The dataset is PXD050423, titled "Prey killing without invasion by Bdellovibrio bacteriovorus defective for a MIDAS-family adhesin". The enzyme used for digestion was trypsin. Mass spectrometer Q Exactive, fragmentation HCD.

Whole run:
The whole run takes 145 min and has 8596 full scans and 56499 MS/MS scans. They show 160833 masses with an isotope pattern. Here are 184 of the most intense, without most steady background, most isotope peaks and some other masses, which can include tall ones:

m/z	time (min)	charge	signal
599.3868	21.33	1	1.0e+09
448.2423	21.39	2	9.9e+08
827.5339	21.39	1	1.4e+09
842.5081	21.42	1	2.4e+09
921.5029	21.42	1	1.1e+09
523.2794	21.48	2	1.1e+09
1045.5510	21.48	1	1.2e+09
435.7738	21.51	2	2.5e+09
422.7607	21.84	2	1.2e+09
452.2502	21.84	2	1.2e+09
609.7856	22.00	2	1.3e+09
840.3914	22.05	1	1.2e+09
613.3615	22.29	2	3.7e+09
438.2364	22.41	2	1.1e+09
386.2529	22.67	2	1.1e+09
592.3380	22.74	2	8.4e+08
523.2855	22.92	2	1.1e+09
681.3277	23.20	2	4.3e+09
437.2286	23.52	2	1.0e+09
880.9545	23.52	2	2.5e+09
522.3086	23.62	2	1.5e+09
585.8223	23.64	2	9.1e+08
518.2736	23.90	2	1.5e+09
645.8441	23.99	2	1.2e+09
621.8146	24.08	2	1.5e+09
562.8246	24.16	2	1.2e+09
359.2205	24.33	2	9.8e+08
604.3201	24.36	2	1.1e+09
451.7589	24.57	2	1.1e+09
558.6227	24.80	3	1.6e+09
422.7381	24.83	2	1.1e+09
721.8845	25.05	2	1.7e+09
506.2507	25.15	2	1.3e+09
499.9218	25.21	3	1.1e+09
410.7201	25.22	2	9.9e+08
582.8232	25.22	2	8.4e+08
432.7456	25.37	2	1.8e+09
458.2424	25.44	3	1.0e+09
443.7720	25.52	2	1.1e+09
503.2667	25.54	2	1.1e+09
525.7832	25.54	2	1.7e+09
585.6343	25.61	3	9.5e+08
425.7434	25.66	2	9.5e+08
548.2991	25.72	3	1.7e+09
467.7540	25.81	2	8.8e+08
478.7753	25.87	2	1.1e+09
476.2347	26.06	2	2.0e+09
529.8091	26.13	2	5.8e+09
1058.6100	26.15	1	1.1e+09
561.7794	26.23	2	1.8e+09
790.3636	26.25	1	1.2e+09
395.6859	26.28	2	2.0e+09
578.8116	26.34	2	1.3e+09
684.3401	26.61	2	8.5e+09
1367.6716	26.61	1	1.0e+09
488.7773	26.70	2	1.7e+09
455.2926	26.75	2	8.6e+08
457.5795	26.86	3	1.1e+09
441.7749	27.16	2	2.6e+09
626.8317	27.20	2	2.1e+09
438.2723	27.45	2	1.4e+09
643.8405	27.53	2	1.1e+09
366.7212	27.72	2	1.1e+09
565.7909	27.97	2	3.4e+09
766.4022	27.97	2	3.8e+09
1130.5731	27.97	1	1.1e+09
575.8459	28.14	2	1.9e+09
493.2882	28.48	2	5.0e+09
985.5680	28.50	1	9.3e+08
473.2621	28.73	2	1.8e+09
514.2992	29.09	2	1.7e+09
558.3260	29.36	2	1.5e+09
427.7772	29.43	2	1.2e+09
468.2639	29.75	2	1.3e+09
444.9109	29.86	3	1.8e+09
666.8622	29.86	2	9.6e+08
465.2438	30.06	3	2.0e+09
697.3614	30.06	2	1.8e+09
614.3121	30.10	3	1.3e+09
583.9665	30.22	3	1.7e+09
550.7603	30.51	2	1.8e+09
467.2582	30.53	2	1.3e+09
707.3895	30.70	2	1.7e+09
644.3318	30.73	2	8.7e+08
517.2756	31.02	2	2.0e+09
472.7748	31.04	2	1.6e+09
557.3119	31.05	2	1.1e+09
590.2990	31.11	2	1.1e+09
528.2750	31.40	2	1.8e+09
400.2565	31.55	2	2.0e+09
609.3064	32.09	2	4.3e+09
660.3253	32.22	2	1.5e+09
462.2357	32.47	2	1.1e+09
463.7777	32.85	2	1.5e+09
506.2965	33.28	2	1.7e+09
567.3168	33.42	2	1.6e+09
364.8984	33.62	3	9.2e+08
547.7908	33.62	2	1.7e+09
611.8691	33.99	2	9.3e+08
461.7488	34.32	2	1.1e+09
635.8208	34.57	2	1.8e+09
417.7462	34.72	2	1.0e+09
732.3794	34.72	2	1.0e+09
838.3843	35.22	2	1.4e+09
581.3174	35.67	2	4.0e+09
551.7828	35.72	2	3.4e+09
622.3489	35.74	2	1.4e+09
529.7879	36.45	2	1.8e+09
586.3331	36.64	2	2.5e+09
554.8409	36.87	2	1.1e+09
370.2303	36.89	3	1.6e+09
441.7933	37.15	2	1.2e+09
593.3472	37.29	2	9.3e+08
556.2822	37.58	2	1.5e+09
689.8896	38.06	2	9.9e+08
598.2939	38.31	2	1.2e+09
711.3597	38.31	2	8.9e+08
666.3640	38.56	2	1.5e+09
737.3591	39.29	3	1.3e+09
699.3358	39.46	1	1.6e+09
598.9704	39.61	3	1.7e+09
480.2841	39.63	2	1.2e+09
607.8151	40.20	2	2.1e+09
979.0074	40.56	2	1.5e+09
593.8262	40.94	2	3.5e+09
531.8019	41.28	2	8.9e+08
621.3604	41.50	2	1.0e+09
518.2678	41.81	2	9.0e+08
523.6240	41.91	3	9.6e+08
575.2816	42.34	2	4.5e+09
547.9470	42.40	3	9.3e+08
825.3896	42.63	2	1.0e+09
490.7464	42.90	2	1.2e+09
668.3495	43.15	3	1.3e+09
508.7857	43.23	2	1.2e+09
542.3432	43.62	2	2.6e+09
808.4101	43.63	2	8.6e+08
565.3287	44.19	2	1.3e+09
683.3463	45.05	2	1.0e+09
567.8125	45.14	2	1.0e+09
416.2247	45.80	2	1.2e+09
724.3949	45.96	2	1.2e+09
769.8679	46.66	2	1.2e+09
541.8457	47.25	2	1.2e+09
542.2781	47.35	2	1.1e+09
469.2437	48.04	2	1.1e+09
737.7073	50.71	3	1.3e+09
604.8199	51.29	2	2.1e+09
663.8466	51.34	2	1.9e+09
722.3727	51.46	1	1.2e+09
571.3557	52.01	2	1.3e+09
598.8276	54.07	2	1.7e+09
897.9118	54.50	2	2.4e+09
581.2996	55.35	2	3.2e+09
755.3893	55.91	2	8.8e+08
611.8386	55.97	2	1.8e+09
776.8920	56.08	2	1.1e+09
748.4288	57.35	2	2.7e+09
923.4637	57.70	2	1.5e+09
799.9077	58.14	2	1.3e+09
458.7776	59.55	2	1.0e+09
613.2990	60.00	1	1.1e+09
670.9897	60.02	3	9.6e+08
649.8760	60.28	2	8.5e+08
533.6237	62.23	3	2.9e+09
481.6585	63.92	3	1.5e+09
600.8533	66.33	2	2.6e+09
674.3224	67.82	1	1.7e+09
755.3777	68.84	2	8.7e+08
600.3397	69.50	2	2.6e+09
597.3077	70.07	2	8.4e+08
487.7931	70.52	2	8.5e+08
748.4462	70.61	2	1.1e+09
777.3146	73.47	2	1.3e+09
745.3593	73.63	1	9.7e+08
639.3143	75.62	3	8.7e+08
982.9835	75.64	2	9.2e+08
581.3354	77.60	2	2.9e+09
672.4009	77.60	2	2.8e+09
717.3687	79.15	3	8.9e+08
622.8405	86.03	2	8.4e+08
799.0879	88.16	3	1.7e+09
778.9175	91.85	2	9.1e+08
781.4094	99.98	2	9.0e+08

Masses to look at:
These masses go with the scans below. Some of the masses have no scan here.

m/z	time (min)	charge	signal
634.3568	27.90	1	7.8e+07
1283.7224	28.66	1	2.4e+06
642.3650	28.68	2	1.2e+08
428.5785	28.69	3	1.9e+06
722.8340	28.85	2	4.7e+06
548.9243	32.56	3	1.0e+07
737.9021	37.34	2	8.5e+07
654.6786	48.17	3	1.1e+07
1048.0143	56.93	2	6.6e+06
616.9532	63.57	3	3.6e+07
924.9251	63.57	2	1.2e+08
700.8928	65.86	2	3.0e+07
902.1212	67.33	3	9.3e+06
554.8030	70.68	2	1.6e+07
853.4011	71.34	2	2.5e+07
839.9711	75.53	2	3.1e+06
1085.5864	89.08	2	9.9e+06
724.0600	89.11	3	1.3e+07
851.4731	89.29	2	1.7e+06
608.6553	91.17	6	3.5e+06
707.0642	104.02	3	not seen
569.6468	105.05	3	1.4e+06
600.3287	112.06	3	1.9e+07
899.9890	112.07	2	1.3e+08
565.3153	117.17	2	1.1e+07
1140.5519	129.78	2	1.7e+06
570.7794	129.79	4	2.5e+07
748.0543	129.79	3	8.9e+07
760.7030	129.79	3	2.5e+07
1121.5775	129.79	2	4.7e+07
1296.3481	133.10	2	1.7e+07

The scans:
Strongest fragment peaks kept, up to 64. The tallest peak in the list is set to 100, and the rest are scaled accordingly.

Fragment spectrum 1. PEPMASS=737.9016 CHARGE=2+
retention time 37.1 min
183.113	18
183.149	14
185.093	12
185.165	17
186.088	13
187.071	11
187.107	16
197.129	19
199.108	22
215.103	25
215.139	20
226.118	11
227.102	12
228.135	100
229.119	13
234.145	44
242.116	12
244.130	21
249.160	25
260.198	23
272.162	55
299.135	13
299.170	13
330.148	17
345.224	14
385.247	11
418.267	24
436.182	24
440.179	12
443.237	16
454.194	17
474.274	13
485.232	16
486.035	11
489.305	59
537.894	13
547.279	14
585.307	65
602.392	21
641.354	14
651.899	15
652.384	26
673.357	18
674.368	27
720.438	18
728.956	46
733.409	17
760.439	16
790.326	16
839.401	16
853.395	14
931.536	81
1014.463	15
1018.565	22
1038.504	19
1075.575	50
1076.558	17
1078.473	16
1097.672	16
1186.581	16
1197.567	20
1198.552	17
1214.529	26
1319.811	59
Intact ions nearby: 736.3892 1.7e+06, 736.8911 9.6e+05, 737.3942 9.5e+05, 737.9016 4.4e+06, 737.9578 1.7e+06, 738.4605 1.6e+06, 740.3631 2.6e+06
Hits:
- TAVQGSPTMLAAISK [99%]
Peaks accounted for:
- y9, 931.536
- PTMLAA internal, 585.307
- y5, 489.305
- b3, 272.162
- y11, 1075.575
- y2, 234.145
- y4, 418.267
- y10, 1018.565
- y6, 602.392
- PTM internal, 330.148
- PTML internal, 443.237
- AVQ internal, 299.170
- GSP internal, 242.116

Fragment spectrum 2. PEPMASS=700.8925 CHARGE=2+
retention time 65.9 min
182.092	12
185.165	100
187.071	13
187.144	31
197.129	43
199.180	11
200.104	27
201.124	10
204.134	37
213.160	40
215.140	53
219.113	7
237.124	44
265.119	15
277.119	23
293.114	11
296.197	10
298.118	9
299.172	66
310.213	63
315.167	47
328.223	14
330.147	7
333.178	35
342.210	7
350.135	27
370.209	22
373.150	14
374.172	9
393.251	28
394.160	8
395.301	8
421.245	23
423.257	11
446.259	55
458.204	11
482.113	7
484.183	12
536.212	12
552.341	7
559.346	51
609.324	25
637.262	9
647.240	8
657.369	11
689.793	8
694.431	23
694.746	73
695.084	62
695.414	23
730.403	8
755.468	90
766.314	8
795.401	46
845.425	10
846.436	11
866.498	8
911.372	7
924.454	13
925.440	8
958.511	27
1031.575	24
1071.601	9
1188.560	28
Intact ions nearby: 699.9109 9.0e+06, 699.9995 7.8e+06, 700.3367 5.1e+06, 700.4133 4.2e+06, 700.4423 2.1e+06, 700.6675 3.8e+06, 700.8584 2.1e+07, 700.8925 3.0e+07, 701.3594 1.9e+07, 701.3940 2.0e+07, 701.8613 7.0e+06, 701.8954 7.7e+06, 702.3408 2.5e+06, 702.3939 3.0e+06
Hits:
- GIQAFEPVLIEGK [99%]
Peaks accounted for:
- y7, 755.468
- b3, 299.172
- PVL internal, 310.213
- y4, 446.259
- y5, 559.346
- y3-H2O, 315.167
- y2, 204.134
- y3, 333.178
- y9, 1031.575
- b4, 370.209
- FEP internal, 374.172
- y8-H2O, 866.498
- PVLIE internal, 552.341

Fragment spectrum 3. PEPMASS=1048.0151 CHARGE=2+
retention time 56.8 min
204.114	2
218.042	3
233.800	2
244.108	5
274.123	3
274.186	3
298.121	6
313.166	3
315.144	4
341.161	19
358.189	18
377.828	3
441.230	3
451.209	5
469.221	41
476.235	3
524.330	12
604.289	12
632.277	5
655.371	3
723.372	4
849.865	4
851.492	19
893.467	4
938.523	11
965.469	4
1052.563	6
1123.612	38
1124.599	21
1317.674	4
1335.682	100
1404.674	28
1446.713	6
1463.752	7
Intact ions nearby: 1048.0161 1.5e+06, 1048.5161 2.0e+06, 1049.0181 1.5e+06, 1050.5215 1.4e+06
Hits:
- GAYPGWQPDANSPVMHLVR [99%]
Peaks accounted for:
- y12, 1335.682
- PGWQ internal, 469.221
- y10, 1123.612
- y7, 851.492
- PGW internal, 341.161
- a6, 604.289
- y4, 524.330
- y8, 938.523
- y13, 1463.752
- y9, 1052.563
- y13-NH3, 1446.713
- GW internal, 244.108
- b6, 632.277
- y12-H2O, 1317.674
- WQ internal, 315.144
- y13-H2O²⁺, 723.372
- y5, 655.371
- y2, 274.186
- b3-H2O, 274.123

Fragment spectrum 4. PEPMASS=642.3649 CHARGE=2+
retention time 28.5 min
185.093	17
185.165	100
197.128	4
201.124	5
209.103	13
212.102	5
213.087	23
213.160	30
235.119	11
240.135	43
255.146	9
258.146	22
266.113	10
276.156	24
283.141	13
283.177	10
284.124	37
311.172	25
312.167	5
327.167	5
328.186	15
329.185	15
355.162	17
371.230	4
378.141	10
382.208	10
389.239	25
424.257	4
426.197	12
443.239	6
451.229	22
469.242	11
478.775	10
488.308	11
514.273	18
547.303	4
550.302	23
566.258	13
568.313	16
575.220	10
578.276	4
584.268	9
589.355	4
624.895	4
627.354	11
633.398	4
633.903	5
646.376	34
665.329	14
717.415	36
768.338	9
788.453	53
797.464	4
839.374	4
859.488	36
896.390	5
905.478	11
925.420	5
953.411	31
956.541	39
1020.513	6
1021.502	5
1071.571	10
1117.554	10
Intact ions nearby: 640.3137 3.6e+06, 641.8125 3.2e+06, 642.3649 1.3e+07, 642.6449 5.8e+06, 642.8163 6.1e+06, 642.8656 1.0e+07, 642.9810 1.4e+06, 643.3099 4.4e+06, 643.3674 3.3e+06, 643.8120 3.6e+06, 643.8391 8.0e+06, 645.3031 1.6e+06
Hits:
- LVDPAAAGTVIEK [99%]
Peaks accounted for:
- a2, 185.165
- y8, 788.453
- PAA internal, 240.135
- y10, 956.541
- DPA internal, 284.124
- y7, 717.415
- y9, 859.488
- y6, 646.376
- b2, 213.160
- PAAA internal, 311.172
- y3, 389.239
- y2, 276.156
- DP internal, 213.087
- y2-H2O, 258.146
- DPAA internal, 355.162
- DP-CO internal, 185.093
- b3, 328.186
- y4, 488.308
- PAAAGT internal, 469.242
- y10²⁺, 478.775
- y11, 1071.571
- TV internal, 201.124
- y3-H2O, 371.230
- y5, 589.355

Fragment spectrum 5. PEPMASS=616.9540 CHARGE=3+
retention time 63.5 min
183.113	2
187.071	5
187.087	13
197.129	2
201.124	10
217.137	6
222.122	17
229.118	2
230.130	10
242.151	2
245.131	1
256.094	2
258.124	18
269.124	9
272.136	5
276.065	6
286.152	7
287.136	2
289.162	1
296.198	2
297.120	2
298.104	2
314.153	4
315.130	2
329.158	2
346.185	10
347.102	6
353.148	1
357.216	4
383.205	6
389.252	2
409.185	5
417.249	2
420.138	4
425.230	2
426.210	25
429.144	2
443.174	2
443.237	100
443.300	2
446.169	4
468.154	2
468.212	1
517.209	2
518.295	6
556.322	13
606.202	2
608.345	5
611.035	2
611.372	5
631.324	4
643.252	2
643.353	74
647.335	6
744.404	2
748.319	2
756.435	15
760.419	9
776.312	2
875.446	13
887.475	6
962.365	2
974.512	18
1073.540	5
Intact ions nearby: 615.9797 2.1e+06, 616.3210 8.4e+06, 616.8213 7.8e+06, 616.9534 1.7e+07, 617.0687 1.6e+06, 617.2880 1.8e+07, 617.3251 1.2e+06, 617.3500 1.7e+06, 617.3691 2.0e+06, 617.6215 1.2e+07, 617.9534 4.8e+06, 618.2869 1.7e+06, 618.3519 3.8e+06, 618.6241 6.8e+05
Hits:
- GLADC(+57.02)MQGEMISLPGNR [99%]
Peaks accounted for:
- y4, 443.237
- y6, 643.353
- y4-NH3, 426.210
- y4²⁺, 222.122
- y7, 756.435
- y5, 556.322
- y3, 346.185
- IS internal, 201.124
- PGN internal, 269.124
- ADC(+57.02) internal, 347.102
- DC(+57.02) internal, 276.065
- MI-CO internal, 217.137
- y8, 887.475
- AD internal, 187.071
- y10, 1073.540
- y2-NH3, 272.136
- C(+57.02)MQ internal, 420.138
- MQGE internal, 446.169
- QGE internal, 315.130
- b9, 962.365
- y3-NH3, 329.158
- QGE-H2O internal, 297.120
- IS-H2O internal, 183.113
- b3, 242.151
- b5, 517.209
- b7, 776.312
- y2, 289.162
- MI internal, 245.131

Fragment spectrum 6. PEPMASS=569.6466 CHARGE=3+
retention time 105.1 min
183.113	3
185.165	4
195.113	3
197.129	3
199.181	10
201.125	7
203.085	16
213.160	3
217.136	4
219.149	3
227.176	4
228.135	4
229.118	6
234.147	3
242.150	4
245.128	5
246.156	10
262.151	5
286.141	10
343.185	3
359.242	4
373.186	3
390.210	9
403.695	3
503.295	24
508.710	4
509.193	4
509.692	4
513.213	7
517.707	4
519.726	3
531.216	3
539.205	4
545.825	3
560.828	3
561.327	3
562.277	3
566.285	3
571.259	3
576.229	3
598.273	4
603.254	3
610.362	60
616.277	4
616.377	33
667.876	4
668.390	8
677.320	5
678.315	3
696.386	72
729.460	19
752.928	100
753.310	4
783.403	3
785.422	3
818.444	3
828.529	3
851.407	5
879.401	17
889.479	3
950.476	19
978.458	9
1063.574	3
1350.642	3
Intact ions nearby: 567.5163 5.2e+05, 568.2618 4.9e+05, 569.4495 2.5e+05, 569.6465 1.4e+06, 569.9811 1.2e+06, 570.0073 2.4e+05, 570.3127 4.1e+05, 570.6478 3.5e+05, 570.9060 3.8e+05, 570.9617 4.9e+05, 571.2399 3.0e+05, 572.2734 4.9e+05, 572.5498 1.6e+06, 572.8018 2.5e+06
Hits: unknown

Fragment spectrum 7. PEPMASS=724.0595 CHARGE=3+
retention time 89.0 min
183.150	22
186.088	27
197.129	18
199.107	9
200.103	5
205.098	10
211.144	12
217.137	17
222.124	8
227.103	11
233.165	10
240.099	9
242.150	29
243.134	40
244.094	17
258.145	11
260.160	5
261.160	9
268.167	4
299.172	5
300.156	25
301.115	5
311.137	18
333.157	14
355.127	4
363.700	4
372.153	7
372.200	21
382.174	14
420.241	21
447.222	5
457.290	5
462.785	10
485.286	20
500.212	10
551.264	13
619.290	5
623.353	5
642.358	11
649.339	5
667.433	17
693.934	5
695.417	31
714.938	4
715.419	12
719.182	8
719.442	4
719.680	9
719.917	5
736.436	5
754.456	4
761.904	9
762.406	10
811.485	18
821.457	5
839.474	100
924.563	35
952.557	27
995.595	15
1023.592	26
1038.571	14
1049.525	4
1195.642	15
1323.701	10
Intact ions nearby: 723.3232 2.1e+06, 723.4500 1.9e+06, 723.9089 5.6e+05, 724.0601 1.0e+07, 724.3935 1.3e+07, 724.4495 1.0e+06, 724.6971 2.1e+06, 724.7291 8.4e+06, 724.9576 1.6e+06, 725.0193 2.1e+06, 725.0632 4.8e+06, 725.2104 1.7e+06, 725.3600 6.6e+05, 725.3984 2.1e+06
Hits:
- GGTRIPISGIAGDQQAALFGQL [90%]
Peaks accounted for:
- b9, 839.474
- y2-NH3, 243.134
- a10, 924.563
- b7, 695.417
- y2-H2O, 242.150
- GQ internal, 186.088
- b10, 952.557
- b11, 1023.592
- y3-NH3, 300.156
- IP-CO internal, 183.150
- b4, 372.200
- b9²⁺, 420.241
- b5, 485.286
- DQ internal, 244.094
- b13, 1195.642
- a11, 995.595
- FGQ internal, 333.157
- IP internal, 211.144
- ISG internal, 258.145
- FG internal, 205.098
- b16²⁺ isotope, 762.406
- LF-CO internal, 233.165
- b14, 1323.701
- b16²⁺, 761.904
- LF internal, 261.160
- DQQ internal, 372.153
- y2, 260.160
- GDQ internal, 301.115
- b9-H2O, 821.457
- a5, 457.290
- y4-NH3, 447.222
- y3-H2O, 299.172
- QA internal, 200.103

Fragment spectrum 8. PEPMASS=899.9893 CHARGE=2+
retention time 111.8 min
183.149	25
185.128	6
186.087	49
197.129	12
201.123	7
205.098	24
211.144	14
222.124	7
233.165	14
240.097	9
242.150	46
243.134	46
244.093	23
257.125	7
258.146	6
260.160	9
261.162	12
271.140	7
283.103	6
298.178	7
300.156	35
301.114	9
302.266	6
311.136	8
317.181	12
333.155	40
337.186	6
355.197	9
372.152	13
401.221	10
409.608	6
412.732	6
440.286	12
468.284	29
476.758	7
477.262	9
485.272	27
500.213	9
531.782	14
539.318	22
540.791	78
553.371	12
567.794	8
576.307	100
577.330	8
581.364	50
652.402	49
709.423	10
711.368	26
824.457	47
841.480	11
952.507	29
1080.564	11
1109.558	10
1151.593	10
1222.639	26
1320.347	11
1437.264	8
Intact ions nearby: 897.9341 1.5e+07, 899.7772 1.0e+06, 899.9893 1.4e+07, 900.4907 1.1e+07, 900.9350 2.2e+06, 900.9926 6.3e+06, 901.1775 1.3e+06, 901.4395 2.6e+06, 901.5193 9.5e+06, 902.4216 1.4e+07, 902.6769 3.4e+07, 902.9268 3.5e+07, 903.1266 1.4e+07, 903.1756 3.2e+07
Against scan 7, this peptide measures about 371.19 Da lighter. Recurring here: that scan's y2. Moved by the same mass: that scan's b9 to 468.284 (b5 here), b10 to 581.364 (b6 here), b11 to 652.402 (b7 here), b14 to 952.507 (b10 here).
Hits:
- IPISGIAGDQQAALFGQL [99%]
Peaks accounted for:
- b6, 581.364
- b7, 652.402
- y2-NH3, 243.134
- y2-H2O, 242.150
- FGQ internal, 333.155
- y3-NH3, 300.156
- b10, 952.507
- b5, 468.284
- b13, 1222.639
- a2, 183.149
- AGD internal, 244.093
- PISGIA internal, 539.318
- b2, 211.144
- DQQ internal, 372.152
- a6, 553.371
- a5, 440.286
- y3, 317.181
- b11, 1080.564
- b8, 709.423
- b12, 1151.593
- PISG internal, 355.197
- y2, 260.160
- GDQ internal, 301.114
- y5, 577.330
- QAA internal, 271.140
- PIS internal, 298.178
- ISG internal, 258.146

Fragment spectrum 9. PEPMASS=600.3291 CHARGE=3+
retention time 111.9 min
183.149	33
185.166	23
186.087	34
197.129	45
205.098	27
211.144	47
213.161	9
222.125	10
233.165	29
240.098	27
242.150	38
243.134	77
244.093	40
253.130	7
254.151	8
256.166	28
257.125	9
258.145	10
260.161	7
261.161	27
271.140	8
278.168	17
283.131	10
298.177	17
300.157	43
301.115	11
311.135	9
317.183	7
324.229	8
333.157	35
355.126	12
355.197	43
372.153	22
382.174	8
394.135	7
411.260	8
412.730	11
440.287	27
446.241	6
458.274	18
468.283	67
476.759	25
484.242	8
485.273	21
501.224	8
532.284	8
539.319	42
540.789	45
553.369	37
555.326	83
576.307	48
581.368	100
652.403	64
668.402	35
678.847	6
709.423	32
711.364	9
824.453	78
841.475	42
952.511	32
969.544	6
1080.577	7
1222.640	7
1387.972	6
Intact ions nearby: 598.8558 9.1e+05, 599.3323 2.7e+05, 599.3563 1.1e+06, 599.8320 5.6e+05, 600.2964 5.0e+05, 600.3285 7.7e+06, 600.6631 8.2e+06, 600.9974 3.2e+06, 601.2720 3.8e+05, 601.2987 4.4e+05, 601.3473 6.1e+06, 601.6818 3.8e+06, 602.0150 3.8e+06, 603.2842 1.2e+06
Same neutral mass as scan 8, at another charge and at about the same time. Recurring here: scan 8's b6, b7, b8, b10, b11, b13, y2 and y3.
Hits:
- IPISGIAGDQQAALFGQL [99%]
Peaks accounted for:
- b6, 581.368
- b9, 824.453
- y2-NH3, 243.134
- b5, 468.283
- b7, 652.403
- b2, 211.144
- y3-NH3, 300.157
- PISG internal, 355.197
- PISGIA internal, 539.319
- AGD internal, 244.093
- y2-H2O, 242.150
- a6, 553.369
- FGQ internal, 333.157
- a2, 183.149
- b10, 952.511
- b8, 709.423
- AAL internal, 256.166
- a5, 440.287
- DQQ internal, 372.153
- PIS internal, 298.177
- GDQ internal, 301.115
- ISG internal, 258.145
- b3, 324.229
- QAA internal, 271.140
- b4, 411.260
- y3, 317.183
- b13, 1222.640
- b11, 1080.577
- y2, 260.161
- y4-H2O, 446.241

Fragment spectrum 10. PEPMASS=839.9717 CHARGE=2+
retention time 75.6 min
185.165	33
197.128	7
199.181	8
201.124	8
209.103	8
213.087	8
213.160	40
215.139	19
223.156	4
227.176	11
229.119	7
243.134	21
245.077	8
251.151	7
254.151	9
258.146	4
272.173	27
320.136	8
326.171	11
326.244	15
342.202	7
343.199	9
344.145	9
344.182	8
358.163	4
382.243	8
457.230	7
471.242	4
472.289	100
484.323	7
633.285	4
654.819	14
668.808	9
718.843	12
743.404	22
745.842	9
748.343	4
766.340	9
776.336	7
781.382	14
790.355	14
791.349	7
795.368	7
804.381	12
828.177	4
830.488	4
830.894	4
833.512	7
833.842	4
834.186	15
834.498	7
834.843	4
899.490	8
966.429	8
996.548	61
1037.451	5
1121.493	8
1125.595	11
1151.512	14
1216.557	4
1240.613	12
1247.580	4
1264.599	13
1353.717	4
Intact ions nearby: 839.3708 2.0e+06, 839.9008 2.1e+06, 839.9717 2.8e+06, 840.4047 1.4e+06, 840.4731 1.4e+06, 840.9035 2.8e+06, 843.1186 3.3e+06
Hits:
- VLLLDEPGVGVDPISR [99%]
Peaks accounted for:
- y4, 472.289
- y10, 996.548
- b2, 213.160
- a2, 185.165
- y7, 743.404
- b3, 326.244
- y12, 1240.613
- y11, 1125.595
- DPI internal, 326.171
- PGV internal, 254.151
- y9, 899.490
- LLD internal, 342.202
- LDE internal, 358.163
- LLDE internal, 471.242

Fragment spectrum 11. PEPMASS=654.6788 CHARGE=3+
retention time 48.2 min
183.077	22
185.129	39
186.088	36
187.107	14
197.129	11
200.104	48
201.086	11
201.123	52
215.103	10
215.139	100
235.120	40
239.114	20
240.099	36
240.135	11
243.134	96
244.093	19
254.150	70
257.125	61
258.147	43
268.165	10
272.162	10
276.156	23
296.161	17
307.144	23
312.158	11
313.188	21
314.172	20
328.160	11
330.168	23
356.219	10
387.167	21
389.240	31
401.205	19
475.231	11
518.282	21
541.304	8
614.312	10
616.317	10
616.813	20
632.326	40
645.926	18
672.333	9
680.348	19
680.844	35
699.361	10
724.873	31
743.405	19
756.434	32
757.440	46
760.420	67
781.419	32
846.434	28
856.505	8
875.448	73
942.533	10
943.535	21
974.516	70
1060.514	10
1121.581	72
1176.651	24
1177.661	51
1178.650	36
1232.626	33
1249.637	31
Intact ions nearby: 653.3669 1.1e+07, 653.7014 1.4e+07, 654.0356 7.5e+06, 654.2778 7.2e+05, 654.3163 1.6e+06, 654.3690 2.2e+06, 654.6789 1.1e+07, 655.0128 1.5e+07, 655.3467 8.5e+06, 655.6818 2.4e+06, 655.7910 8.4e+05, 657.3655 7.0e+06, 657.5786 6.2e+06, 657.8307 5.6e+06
Hits:
- ASLELAQQFVDKNELEK [99%]
Peaks accounted for:
- LE-CO internal, 215.139
- LE internal, 243.134
- y7, 875.448
- y9, 1121.581
- y8, 974.516
- b3-H2O, 254.150
- y6, 760.420
- QQ internal, 257.125
- SL internal, 201.123
- AQ internal, 200.104
- y2-H2O, 258.147
- y5, 632.326
- LA internal, 185.129
- y11-NH3²⁺, 680.844
- y10-NH3, 1232.626
- y13²⁺, 781.419
- y12²⁺, 724.873
- y10, 1249.637
- y3, 389.240
- SLE internal, 330.168
- y2, 276.156
- y4, 518.282
- LAQ internal, 313.188
- ELA internal, 314.172
- y10-NH3²⁺, 616.813
- NE internal, 244.093
- b4, 401.205
- y11-H2O²⁺, 680.348
- ELA-H2O internal, 296.161
- VD-CO internal, 187.107
- SLE-H2O internal, 312.158
- AQQ internal, 328.160
- AQQF internal, 475.231
- y5-H2O, 614.312
- b3, 272.162
- y10-H2O²⁺, 616.317
- VD internal, 215.103
- LEL internal, 356.219

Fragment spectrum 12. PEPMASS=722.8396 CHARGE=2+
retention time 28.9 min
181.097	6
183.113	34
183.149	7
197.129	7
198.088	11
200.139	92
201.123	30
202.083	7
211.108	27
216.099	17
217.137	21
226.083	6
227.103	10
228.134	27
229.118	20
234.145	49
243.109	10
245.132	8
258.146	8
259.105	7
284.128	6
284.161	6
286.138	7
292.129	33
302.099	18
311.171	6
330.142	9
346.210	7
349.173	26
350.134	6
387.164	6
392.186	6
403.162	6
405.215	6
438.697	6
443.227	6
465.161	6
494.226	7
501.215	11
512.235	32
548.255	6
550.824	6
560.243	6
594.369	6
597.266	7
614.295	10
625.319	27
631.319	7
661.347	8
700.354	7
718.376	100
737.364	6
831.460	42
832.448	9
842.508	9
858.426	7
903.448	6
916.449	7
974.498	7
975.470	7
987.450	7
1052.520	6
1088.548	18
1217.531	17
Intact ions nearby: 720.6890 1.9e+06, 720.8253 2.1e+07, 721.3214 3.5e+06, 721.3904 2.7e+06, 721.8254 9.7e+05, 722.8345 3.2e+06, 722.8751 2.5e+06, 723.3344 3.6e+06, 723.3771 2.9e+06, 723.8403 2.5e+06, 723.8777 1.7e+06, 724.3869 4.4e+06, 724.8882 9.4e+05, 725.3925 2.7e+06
Hits:
- NLDGEYQLYDSK [90%]
Peaks accounted for:
- a2, 200.139
- y2, 234.145
- y4, 512.235
- b2-NH3, 211.108
- b2, 228.134
- y5, 625.319
- y3, 349.173
- DGE internal, 302.099
- y10, 1217.531
- y7, 916.449
- LDG internal, 286.138
- y4-H2O, 494.226
- DGEY internal, 465.161
- YQL internal, 405.215
- GEY internal, 350.134

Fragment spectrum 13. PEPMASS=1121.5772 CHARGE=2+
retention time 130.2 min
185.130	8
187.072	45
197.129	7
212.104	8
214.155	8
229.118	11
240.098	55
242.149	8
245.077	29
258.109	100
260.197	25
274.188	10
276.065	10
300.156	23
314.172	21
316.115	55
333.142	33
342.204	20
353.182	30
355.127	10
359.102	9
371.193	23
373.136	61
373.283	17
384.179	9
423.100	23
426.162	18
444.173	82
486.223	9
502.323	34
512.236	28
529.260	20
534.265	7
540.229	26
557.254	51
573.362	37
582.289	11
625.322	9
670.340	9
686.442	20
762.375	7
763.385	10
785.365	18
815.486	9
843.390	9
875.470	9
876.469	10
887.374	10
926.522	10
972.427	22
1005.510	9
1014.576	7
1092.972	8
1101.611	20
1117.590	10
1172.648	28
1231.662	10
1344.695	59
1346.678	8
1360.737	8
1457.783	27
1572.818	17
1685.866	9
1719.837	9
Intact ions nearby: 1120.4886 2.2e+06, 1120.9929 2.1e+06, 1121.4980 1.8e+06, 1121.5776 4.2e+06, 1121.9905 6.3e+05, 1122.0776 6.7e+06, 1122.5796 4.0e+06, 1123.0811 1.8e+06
Hits:
- ADEQILDIGDASAQELAEILK [99%]
Peaks accounted for:
- EQ internal, 258.109
- b4, 444.173
- DEQ internal, 373.136
- y13, 1344.695
- EQ-H2O internal, 240.098
- b3, 316.115
- b5, 557.254
- b2, 187.072
- y5, 573.362
- y4, 502.323
- EQI-H2O internal, 353.182
- DE internal, 245.077
- y11, 1172.648
- y14, 1457.783
- b5-NH3, 540.229
- y2, 260.197
- EQI internal, 371.193
- ELA internal, 314.172
- a5, 529.260
- ILD internal, 342.204
- y6, 686.442
- y10, 1101.611
- b4-H2O, 426.162
- b7, 785.365
- y15, 1572.818
- y3, 373.283
- LD internal, 229.118
- y8-NH3, 926.522
- DEQ-H2O internal, 355.127
- y16, 1685.866
- y7, 815.486
- b6, 670.340
- QI-CO internal, 214.155
- QI internal, 242.149
- LA internal, 185.130
- y9, 1014.576

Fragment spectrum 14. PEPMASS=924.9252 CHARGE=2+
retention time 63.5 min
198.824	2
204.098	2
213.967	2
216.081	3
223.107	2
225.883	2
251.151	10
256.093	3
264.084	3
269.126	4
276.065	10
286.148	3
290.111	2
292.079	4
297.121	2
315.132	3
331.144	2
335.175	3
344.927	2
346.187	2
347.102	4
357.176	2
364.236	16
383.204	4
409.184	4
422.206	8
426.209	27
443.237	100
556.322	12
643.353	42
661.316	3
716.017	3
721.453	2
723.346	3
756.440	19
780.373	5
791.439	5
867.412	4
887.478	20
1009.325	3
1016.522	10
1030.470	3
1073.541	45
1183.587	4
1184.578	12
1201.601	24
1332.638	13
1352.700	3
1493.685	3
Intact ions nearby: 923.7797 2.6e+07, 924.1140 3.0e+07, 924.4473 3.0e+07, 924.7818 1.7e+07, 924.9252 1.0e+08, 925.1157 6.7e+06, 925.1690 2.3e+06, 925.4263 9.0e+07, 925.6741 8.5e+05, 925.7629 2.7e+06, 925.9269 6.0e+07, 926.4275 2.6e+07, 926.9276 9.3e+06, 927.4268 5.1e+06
The same neutral mass as scan 5, at another charge and at about the same time. Shared peaks include scan 5's y3, y4, y5, y6, y7, y8 and y10.
Hits:
- GLADC(+57.02)MQGEMISLPGNR [99%]
Peaks accounted for:
- y4, 443.237
- y10, 1073.541
- y6, 643.353
- y4-NH3, 426.209
- y11, 1201.601
- y8, 887.478
- y7, 756.440
- y12, 1332.638
- y11-NH3, 1184.578
- y5, 556.322
- y9, 1016.522
- DC(+57.02) internal, 276.065
- ADC(+57.02) internal, 347.102
- y11-H2O, 1183.587
- C(+57.02)M internal, 292.079
- PGN internal, 269.126
- C(+57.02)M-CO internal, 264.084
- QGE internal, 315.132
- b4, 357.176
- y3, 346.187
- QGE-H2O internal, 297.121

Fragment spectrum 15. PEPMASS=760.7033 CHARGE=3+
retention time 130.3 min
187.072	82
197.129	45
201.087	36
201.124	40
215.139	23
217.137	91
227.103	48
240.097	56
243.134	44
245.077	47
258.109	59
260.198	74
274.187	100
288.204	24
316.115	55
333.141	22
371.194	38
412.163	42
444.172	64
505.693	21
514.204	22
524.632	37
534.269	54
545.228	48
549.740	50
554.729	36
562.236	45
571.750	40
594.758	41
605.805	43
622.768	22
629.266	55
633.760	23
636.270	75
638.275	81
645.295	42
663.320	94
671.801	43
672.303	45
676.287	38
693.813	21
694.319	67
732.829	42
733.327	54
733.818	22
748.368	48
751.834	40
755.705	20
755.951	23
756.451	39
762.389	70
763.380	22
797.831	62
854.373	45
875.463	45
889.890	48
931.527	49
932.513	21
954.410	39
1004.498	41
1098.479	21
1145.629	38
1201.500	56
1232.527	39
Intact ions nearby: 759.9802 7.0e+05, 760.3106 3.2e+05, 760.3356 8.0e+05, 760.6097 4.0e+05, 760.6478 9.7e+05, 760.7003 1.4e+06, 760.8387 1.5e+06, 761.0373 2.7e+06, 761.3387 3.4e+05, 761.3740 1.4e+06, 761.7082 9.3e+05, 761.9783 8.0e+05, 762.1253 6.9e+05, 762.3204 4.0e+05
Hits:
- ADEQILDIGDASAQELAEILK + a calcium ion in place of two protons (+37.947 Da) (site open) [30%]
- another sequence or form [70%]
Peaks accounted for:
- y12²⁺, 663.320
- b2, 187.072
- y2, 260.198
- b4, 444.172
- b3, 316.115
- y14²⁺, 748.368

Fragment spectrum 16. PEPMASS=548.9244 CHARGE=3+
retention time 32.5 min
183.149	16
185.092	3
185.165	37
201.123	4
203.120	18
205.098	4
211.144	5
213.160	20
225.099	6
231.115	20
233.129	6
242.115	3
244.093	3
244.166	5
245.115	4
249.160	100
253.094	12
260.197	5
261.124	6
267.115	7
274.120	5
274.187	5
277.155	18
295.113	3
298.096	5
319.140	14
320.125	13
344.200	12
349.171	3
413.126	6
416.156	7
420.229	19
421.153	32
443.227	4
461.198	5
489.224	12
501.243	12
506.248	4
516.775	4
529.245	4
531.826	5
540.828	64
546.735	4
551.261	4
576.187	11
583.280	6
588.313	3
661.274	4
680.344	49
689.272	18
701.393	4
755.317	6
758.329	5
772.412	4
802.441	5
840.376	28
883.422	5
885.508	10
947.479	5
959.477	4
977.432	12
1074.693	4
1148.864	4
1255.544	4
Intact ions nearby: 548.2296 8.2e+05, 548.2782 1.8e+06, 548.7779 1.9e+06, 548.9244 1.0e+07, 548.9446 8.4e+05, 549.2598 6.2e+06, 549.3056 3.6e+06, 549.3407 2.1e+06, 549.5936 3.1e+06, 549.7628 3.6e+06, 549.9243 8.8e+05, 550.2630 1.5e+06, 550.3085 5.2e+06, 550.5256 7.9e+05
Hits:
- LYIYDHC(+57.02)PYC(+57.02)LK [99%]
Peaks accounted for:
- a2, 249.160
- y5, 680.344
- C(+57.02)PY internal, 421.153
- y6, 840.376
- y3, 420.229
- b2, 277.155
- y7, 977.432
- y7²⁺, 489.224
- YDHC(+57.02) internal, 576.187
- YDH internal, 416.156
- DHC(+57.02) internal, 413.126
- y2, 260.197
- IYDH internal, 529.245
- y8²⁺, 546.735

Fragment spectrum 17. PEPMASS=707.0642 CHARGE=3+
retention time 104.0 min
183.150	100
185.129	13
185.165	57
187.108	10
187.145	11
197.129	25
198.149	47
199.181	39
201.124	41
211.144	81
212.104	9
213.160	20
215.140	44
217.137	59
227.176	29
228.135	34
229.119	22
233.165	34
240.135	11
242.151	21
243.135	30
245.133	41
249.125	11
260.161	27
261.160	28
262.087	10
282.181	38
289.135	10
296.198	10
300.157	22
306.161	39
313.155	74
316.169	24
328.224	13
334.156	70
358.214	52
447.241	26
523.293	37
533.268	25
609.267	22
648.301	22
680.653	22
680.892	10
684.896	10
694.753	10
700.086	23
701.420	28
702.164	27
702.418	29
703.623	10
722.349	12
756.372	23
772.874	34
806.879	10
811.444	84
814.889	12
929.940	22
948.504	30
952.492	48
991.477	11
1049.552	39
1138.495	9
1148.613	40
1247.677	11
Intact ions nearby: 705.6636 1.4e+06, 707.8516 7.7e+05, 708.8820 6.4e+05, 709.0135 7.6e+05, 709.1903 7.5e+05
Hits:
- LMAVELLTVVTHPLNPSQR isolated at M+1 [90%]
Peaks accounted for:
- y7, 811.444
- a2, 217.137
- b2, 245.133
- y10, 1148.613
- y9, 1049.552
- y8, 948.504
- b3, 316.169
- y11, 1247.677

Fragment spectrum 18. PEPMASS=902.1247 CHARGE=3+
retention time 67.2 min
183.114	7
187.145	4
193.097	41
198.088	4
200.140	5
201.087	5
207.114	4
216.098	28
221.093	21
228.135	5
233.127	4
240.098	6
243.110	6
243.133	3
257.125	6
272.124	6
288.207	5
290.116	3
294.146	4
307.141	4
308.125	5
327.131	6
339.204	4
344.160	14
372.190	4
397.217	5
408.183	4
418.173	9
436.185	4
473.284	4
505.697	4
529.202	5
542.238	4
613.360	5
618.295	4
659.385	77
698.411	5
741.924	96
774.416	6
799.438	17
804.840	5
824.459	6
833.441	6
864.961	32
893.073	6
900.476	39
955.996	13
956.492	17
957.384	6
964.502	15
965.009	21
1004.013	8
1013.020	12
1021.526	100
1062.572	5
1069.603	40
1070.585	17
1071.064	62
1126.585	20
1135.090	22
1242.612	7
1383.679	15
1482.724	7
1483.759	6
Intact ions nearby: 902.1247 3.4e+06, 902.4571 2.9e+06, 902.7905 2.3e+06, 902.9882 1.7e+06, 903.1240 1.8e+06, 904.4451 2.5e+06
Hits:
- GYSQQVNQAMDSGLRPVVDSVNAIR [99%]
Peaks accounted for:
- y19²⁺, 1021.526
- y14²⁺, 741.924
- y6, 659.385
- y20²⁺, 1071.064
- a2, 193.097
- y10, 1069.603
- y17²⁺, 900.476
- y16²⁺, 864.961
- SQ internal, 216.098
- y21²⁺, 1135.090
- y18²⁺ isotope, 965.009
- b2, 221.093
- y21-NH3²⁺, 1126.585
- y18-NH3²⁺ isotope, 956.492
- y15²⁺, 799.438
- y18²⁺, 964.502
- SQQ internal, 344.160
- y18-NH3²⁺, 955.996
- y19-NH3²⁺, 1013.020
- b4-H2O, 418.173
- QQ internal, 257.125
- y7, 774.416
- NQ internal, 243.110
- y13²⁺, 698.411
- QV internal, 228.135
- QV-CO internal, 200.140
- y11²⁺, 613.360
- b3, 308.125
- y2, 288.207
- SVNA internal, 372.190
- b4, 436.185
- y4, 473.284
- SQ-H2O internal, 198.088
- b3-H2O, 290.116

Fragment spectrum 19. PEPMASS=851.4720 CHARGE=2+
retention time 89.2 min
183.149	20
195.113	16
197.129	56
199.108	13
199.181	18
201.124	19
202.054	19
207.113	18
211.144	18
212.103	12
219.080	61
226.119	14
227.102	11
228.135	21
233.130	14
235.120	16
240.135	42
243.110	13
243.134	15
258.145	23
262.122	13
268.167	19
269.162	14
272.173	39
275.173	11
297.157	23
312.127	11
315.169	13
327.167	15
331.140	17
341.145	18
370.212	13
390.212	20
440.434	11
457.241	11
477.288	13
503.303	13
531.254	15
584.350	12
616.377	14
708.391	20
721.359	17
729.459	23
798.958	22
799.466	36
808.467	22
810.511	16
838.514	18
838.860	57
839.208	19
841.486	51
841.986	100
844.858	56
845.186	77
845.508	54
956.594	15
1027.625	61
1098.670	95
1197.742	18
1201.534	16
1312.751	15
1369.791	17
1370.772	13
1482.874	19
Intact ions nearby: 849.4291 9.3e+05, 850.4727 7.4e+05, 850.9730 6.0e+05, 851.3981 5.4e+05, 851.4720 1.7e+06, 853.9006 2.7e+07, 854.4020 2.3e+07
Hits:
- AM(+15.99)LGDVAAQVLLLQSR isolated at M+1 [99%]
Peaks accounted for:
- precursor-H2O²⁺, 841.986
- y10, 1098.670
- y9, 1027.625
- b2, 219.080
- y6, 729.459
- y3, 390.212
- y14, 1482.874
- b3-CH4SO, 268.167
- y11, 1197.742
- y13, 1369.791
- y7-H2O, 810.511
- y12, 1312.751
- y8, 956.594
- y5, 616.377
- VAAQ internal, 370.212
- y4, 503.303

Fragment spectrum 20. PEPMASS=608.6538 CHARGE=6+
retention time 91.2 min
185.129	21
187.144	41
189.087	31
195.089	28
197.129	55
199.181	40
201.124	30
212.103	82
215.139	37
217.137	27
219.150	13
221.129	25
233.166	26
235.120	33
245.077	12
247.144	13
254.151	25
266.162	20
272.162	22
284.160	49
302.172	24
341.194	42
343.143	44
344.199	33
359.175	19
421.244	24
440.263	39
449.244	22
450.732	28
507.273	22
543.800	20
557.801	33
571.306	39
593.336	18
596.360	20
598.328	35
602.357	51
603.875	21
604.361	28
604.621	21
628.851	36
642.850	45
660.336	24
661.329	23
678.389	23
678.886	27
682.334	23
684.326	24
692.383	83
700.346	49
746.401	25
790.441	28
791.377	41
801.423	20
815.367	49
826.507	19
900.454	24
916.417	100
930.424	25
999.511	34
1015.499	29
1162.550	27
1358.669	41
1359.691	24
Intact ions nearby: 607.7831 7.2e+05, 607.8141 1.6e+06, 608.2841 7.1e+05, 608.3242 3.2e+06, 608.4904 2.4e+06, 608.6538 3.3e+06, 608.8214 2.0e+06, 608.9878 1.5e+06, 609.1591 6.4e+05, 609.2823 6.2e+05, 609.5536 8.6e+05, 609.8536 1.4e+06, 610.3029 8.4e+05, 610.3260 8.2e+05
Hits:
- STIFPNM(+15.99)IGLTIAVHNGRQHVPVFVSDEMVGHK [55%]
- STIFPNMIGLTIAVH(+15.99)NGRQHVPVFVSDEMVGHK [15%]
- STIFPNMIGLTIAVHNGRQH(+15.99)VPVFVSDEMVGHK [15%]
- STIFPNMIGLTIAVHNGRQHVP(+15.99)VFVSDEMVGHK [5%]
Peaks accounted for (best match):
- b3-H2O, 284.160
- y7, 815.367
- y6, 700.346
- y3, 341.194
- y4, 440.263
- y5, 571.306
- b2, 189.087
- b6, 660.336
- b3, 302.172
- a4, 421.244
- y6-H2O, 682.334
- b4, 449.244
- y2-H2O, 266.162

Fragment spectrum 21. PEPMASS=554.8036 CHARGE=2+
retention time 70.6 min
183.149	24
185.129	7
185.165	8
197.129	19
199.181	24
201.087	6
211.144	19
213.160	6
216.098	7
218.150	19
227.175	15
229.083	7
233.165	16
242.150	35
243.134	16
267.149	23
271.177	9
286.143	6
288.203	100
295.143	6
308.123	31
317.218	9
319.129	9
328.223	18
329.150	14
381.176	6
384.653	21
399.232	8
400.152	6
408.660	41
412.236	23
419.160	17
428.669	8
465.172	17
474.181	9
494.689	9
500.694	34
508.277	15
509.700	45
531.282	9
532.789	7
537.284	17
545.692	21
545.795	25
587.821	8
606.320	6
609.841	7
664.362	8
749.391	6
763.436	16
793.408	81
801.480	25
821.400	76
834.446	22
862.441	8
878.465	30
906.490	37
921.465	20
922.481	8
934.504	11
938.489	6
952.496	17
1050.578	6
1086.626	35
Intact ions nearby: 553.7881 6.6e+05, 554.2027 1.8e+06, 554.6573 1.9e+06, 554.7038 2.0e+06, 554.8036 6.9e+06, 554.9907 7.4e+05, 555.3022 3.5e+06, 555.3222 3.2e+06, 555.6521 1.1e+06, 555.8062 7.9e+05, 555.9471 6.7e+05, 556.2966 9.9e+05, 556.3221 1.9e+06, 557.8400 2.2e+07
Hits:
- GIDTVLAELR + a sodium ion in place of a proton (+21.982 Da) (site open) [35%]
- another sequence or form [65%]
Peaks accounted for:
- y2, 288.203
- a8, 793.408
- b8, 821.400
- b3, 308.123
- precursor-H2O²⁺, 545.795
- y7, 801.480
- y8-NH3, 921.465
- y2-NH3, 271.177
- y3-H2O, 399.232
- y8, 938.489

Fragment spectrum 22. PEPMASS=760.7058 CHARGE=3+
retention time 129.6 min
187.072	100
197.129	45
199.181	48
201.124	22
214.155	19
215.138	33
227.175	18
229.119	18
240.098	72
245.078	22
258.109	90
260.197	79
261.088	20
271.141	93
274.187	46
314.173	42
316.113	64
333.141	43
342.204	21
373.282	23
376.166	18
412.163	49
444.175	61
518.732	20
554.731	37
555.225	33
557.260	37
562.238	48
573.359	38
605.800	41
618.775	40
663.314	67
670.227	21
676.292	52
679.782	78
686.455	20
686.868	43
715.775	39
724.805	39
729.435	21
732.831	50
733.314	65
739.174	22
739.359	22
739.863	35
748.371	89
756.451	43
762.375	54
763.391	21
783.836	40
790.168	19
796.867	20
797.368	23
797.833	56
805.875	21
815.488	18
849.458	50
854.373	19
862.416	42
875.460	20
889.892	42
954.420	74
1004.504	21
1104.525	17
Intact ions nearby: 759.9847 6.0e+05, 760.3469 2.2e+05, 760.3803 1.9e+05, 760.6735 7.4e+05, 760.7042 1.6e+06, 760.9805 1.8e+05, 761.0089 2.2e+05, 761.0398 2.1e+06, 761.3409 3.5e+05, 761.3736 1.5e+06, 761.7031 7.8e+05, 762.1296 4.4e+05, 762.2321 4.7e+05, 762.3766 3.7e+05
Against scan 13, this peptide measures about 37.96 Da heavier. Recurring here: that scan's b3, b4, b5, y2, y3, y5, y6 and y7.
Hits:
- ADEQILDIGDASAQELAEILK + a potassium ion in place of a proton (+37.956 Da) (site open) [90%]
Peaks accounted for:
- b2, 187.072
- y14²⁺, 748.371
- y2, 260.197
- y12²⁺, 663.314
- b3, 316.113
- b4, 444.175
- y16²⁺, 862.416
- ELA internal, 314.173
- y5, 573.359
- b5, 557.260
- y14-NH3²⁺, 739.863
- y3, 373.282
- y15-NH3²⁺, 797.368
- y14-H2O²⁺, 739.359
- y15²⁺, 805.875
- ILD internal, 342.204
- y6, 686.455
- y15-H2O²⁺, 796.867
- y7, 815.488

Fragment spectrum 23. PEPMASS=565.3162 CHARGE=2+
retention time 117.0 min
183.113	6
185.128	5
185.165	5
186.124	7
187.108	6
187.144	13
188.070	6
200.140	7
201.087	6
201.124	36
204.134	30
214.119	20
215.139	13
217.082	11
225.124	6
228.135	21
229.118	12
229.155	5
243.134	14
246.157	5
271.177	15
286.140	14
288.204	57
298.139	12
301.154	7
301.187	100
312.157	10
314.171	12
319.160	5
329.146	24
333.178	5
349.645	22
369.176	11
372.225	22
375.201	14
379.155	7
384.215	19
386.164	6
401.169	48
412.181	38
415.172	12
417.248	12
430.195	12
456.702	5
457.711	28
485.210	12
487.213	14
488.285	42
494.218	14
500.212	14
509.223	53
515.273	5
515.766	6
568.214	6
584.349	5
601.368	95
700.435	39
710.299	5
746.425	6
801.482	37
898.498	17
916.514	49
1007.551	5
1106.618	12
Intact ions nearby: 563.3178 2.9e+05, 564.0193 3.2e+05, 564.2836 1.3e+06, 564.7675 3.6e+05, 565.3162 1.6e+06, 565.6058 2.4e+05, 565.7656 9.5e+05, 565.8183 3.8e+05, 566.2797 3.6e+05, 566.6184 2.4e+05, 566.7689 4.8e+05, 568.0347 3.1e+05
Hits:
- (+43.01)-GIDTVLAELR [90%]
Peaks accounted for:
- y5²⁺, 301.187
- y5, 601.368
- y2, 288.204
- y8, 916.514
- y4, 488.285
- y6, 700.435
- b4-H2O, 412.181
- y7, 801.482
- TV internal, 201.124
- b3, 329.146
- b2, 214.119
- y8-H2O, 898.498
- y2-NH3, 271.177
- EL internal, 243.134
- EL-CO internal, 215.139
- ID internal, 229.118
- b4, 430.195
- y3, 417.248
- LAE internal, 314.171
- DT internal, 217.082
- a3, 301.154
- a2, 186.124
- AE internal, 201.087
- EL-H2O internal, 225.124
- TV-H2O internal, 183.113
- y5-NH3, 584.349
- LA internal, 185.128

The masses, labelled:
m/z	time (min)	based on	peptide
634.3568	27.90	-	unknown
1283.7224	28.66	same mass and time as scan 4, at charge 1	LVDPAAAGTVIEK
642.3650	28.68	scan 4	LVDPAAAGTVIEK
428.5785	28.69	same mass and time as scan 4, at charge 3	LVDPAAAGTVIEK
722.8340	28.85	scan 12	NLDGEYQLYDSK
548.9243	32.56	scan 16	LYIYDHC(+57.02)PYC(+57.02)LK
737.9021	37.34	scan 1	TAVQGSPTMLAAISK
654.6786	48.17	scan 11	ASLELAQQFVDKNELEK
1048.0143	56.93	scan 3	GAYPGWQPDANSPVMHLVR
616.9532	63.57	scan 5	GLADC(+57.02)MQGEMISLPGNR
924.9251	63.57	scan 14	GLADC(+57.02)MQGEMISLPGNR
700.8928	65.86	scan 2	GIQAFEPVLIEGK
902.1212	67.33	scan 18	GYSQQVNQAMDSGLRPVVDSVNAIR
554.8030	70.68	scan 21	GIDTVLAELR + a sodium ion in place of a proton (+21.982 Da) (site open) (only a guess)
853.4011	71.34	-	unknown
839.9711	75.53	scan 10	VLLLDEPGVGVDPISR
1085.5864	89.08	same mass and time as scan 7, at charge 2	GGTRIPISGIAGDQQAALFGQL
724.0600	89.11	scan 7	GGTRIPISGIAGDQQAALFGQL
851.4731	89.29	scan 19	AM(+15.99)LGDVAAQVLLLQSR isolated at M+1
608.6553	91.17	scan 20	STIFPNM(+15.99)IGLTIAVHNGRQHVPVFVSDEMVGHK (site uncertain)
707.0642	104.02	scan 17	LMAVELLTVVTHPLNPSQR isolated at M+1
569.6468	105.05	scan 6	unknown
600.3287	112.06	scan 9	IPISGIAGDQQAALFGQL
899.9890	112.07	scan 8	IPISGIAGDQQAALFGQL
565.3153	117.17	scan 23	(+43.01)-GIDTVLAELR
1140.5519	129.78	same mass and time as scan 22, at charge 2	ADEQILDIGDASAQELAEILK with a potassium ion in place of a proton (+37.956 Da); the site is not settled
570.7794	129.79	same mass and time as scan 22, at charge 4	ADEQILDIGDASAQELAEILK and a potassium ion in place of a proton (+37.956 Da), position not fixed by the fragments
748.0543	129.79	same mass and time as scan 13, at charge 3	ADEQILDIGDASAQELAEILK
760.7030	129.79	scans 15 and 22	ADEQILDIGDASAQELAEILK plus a potassium ion in place of a proton (+37.956 Da), site not determined
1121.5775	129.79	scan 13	ADEQILDIGDASAQELAEILK
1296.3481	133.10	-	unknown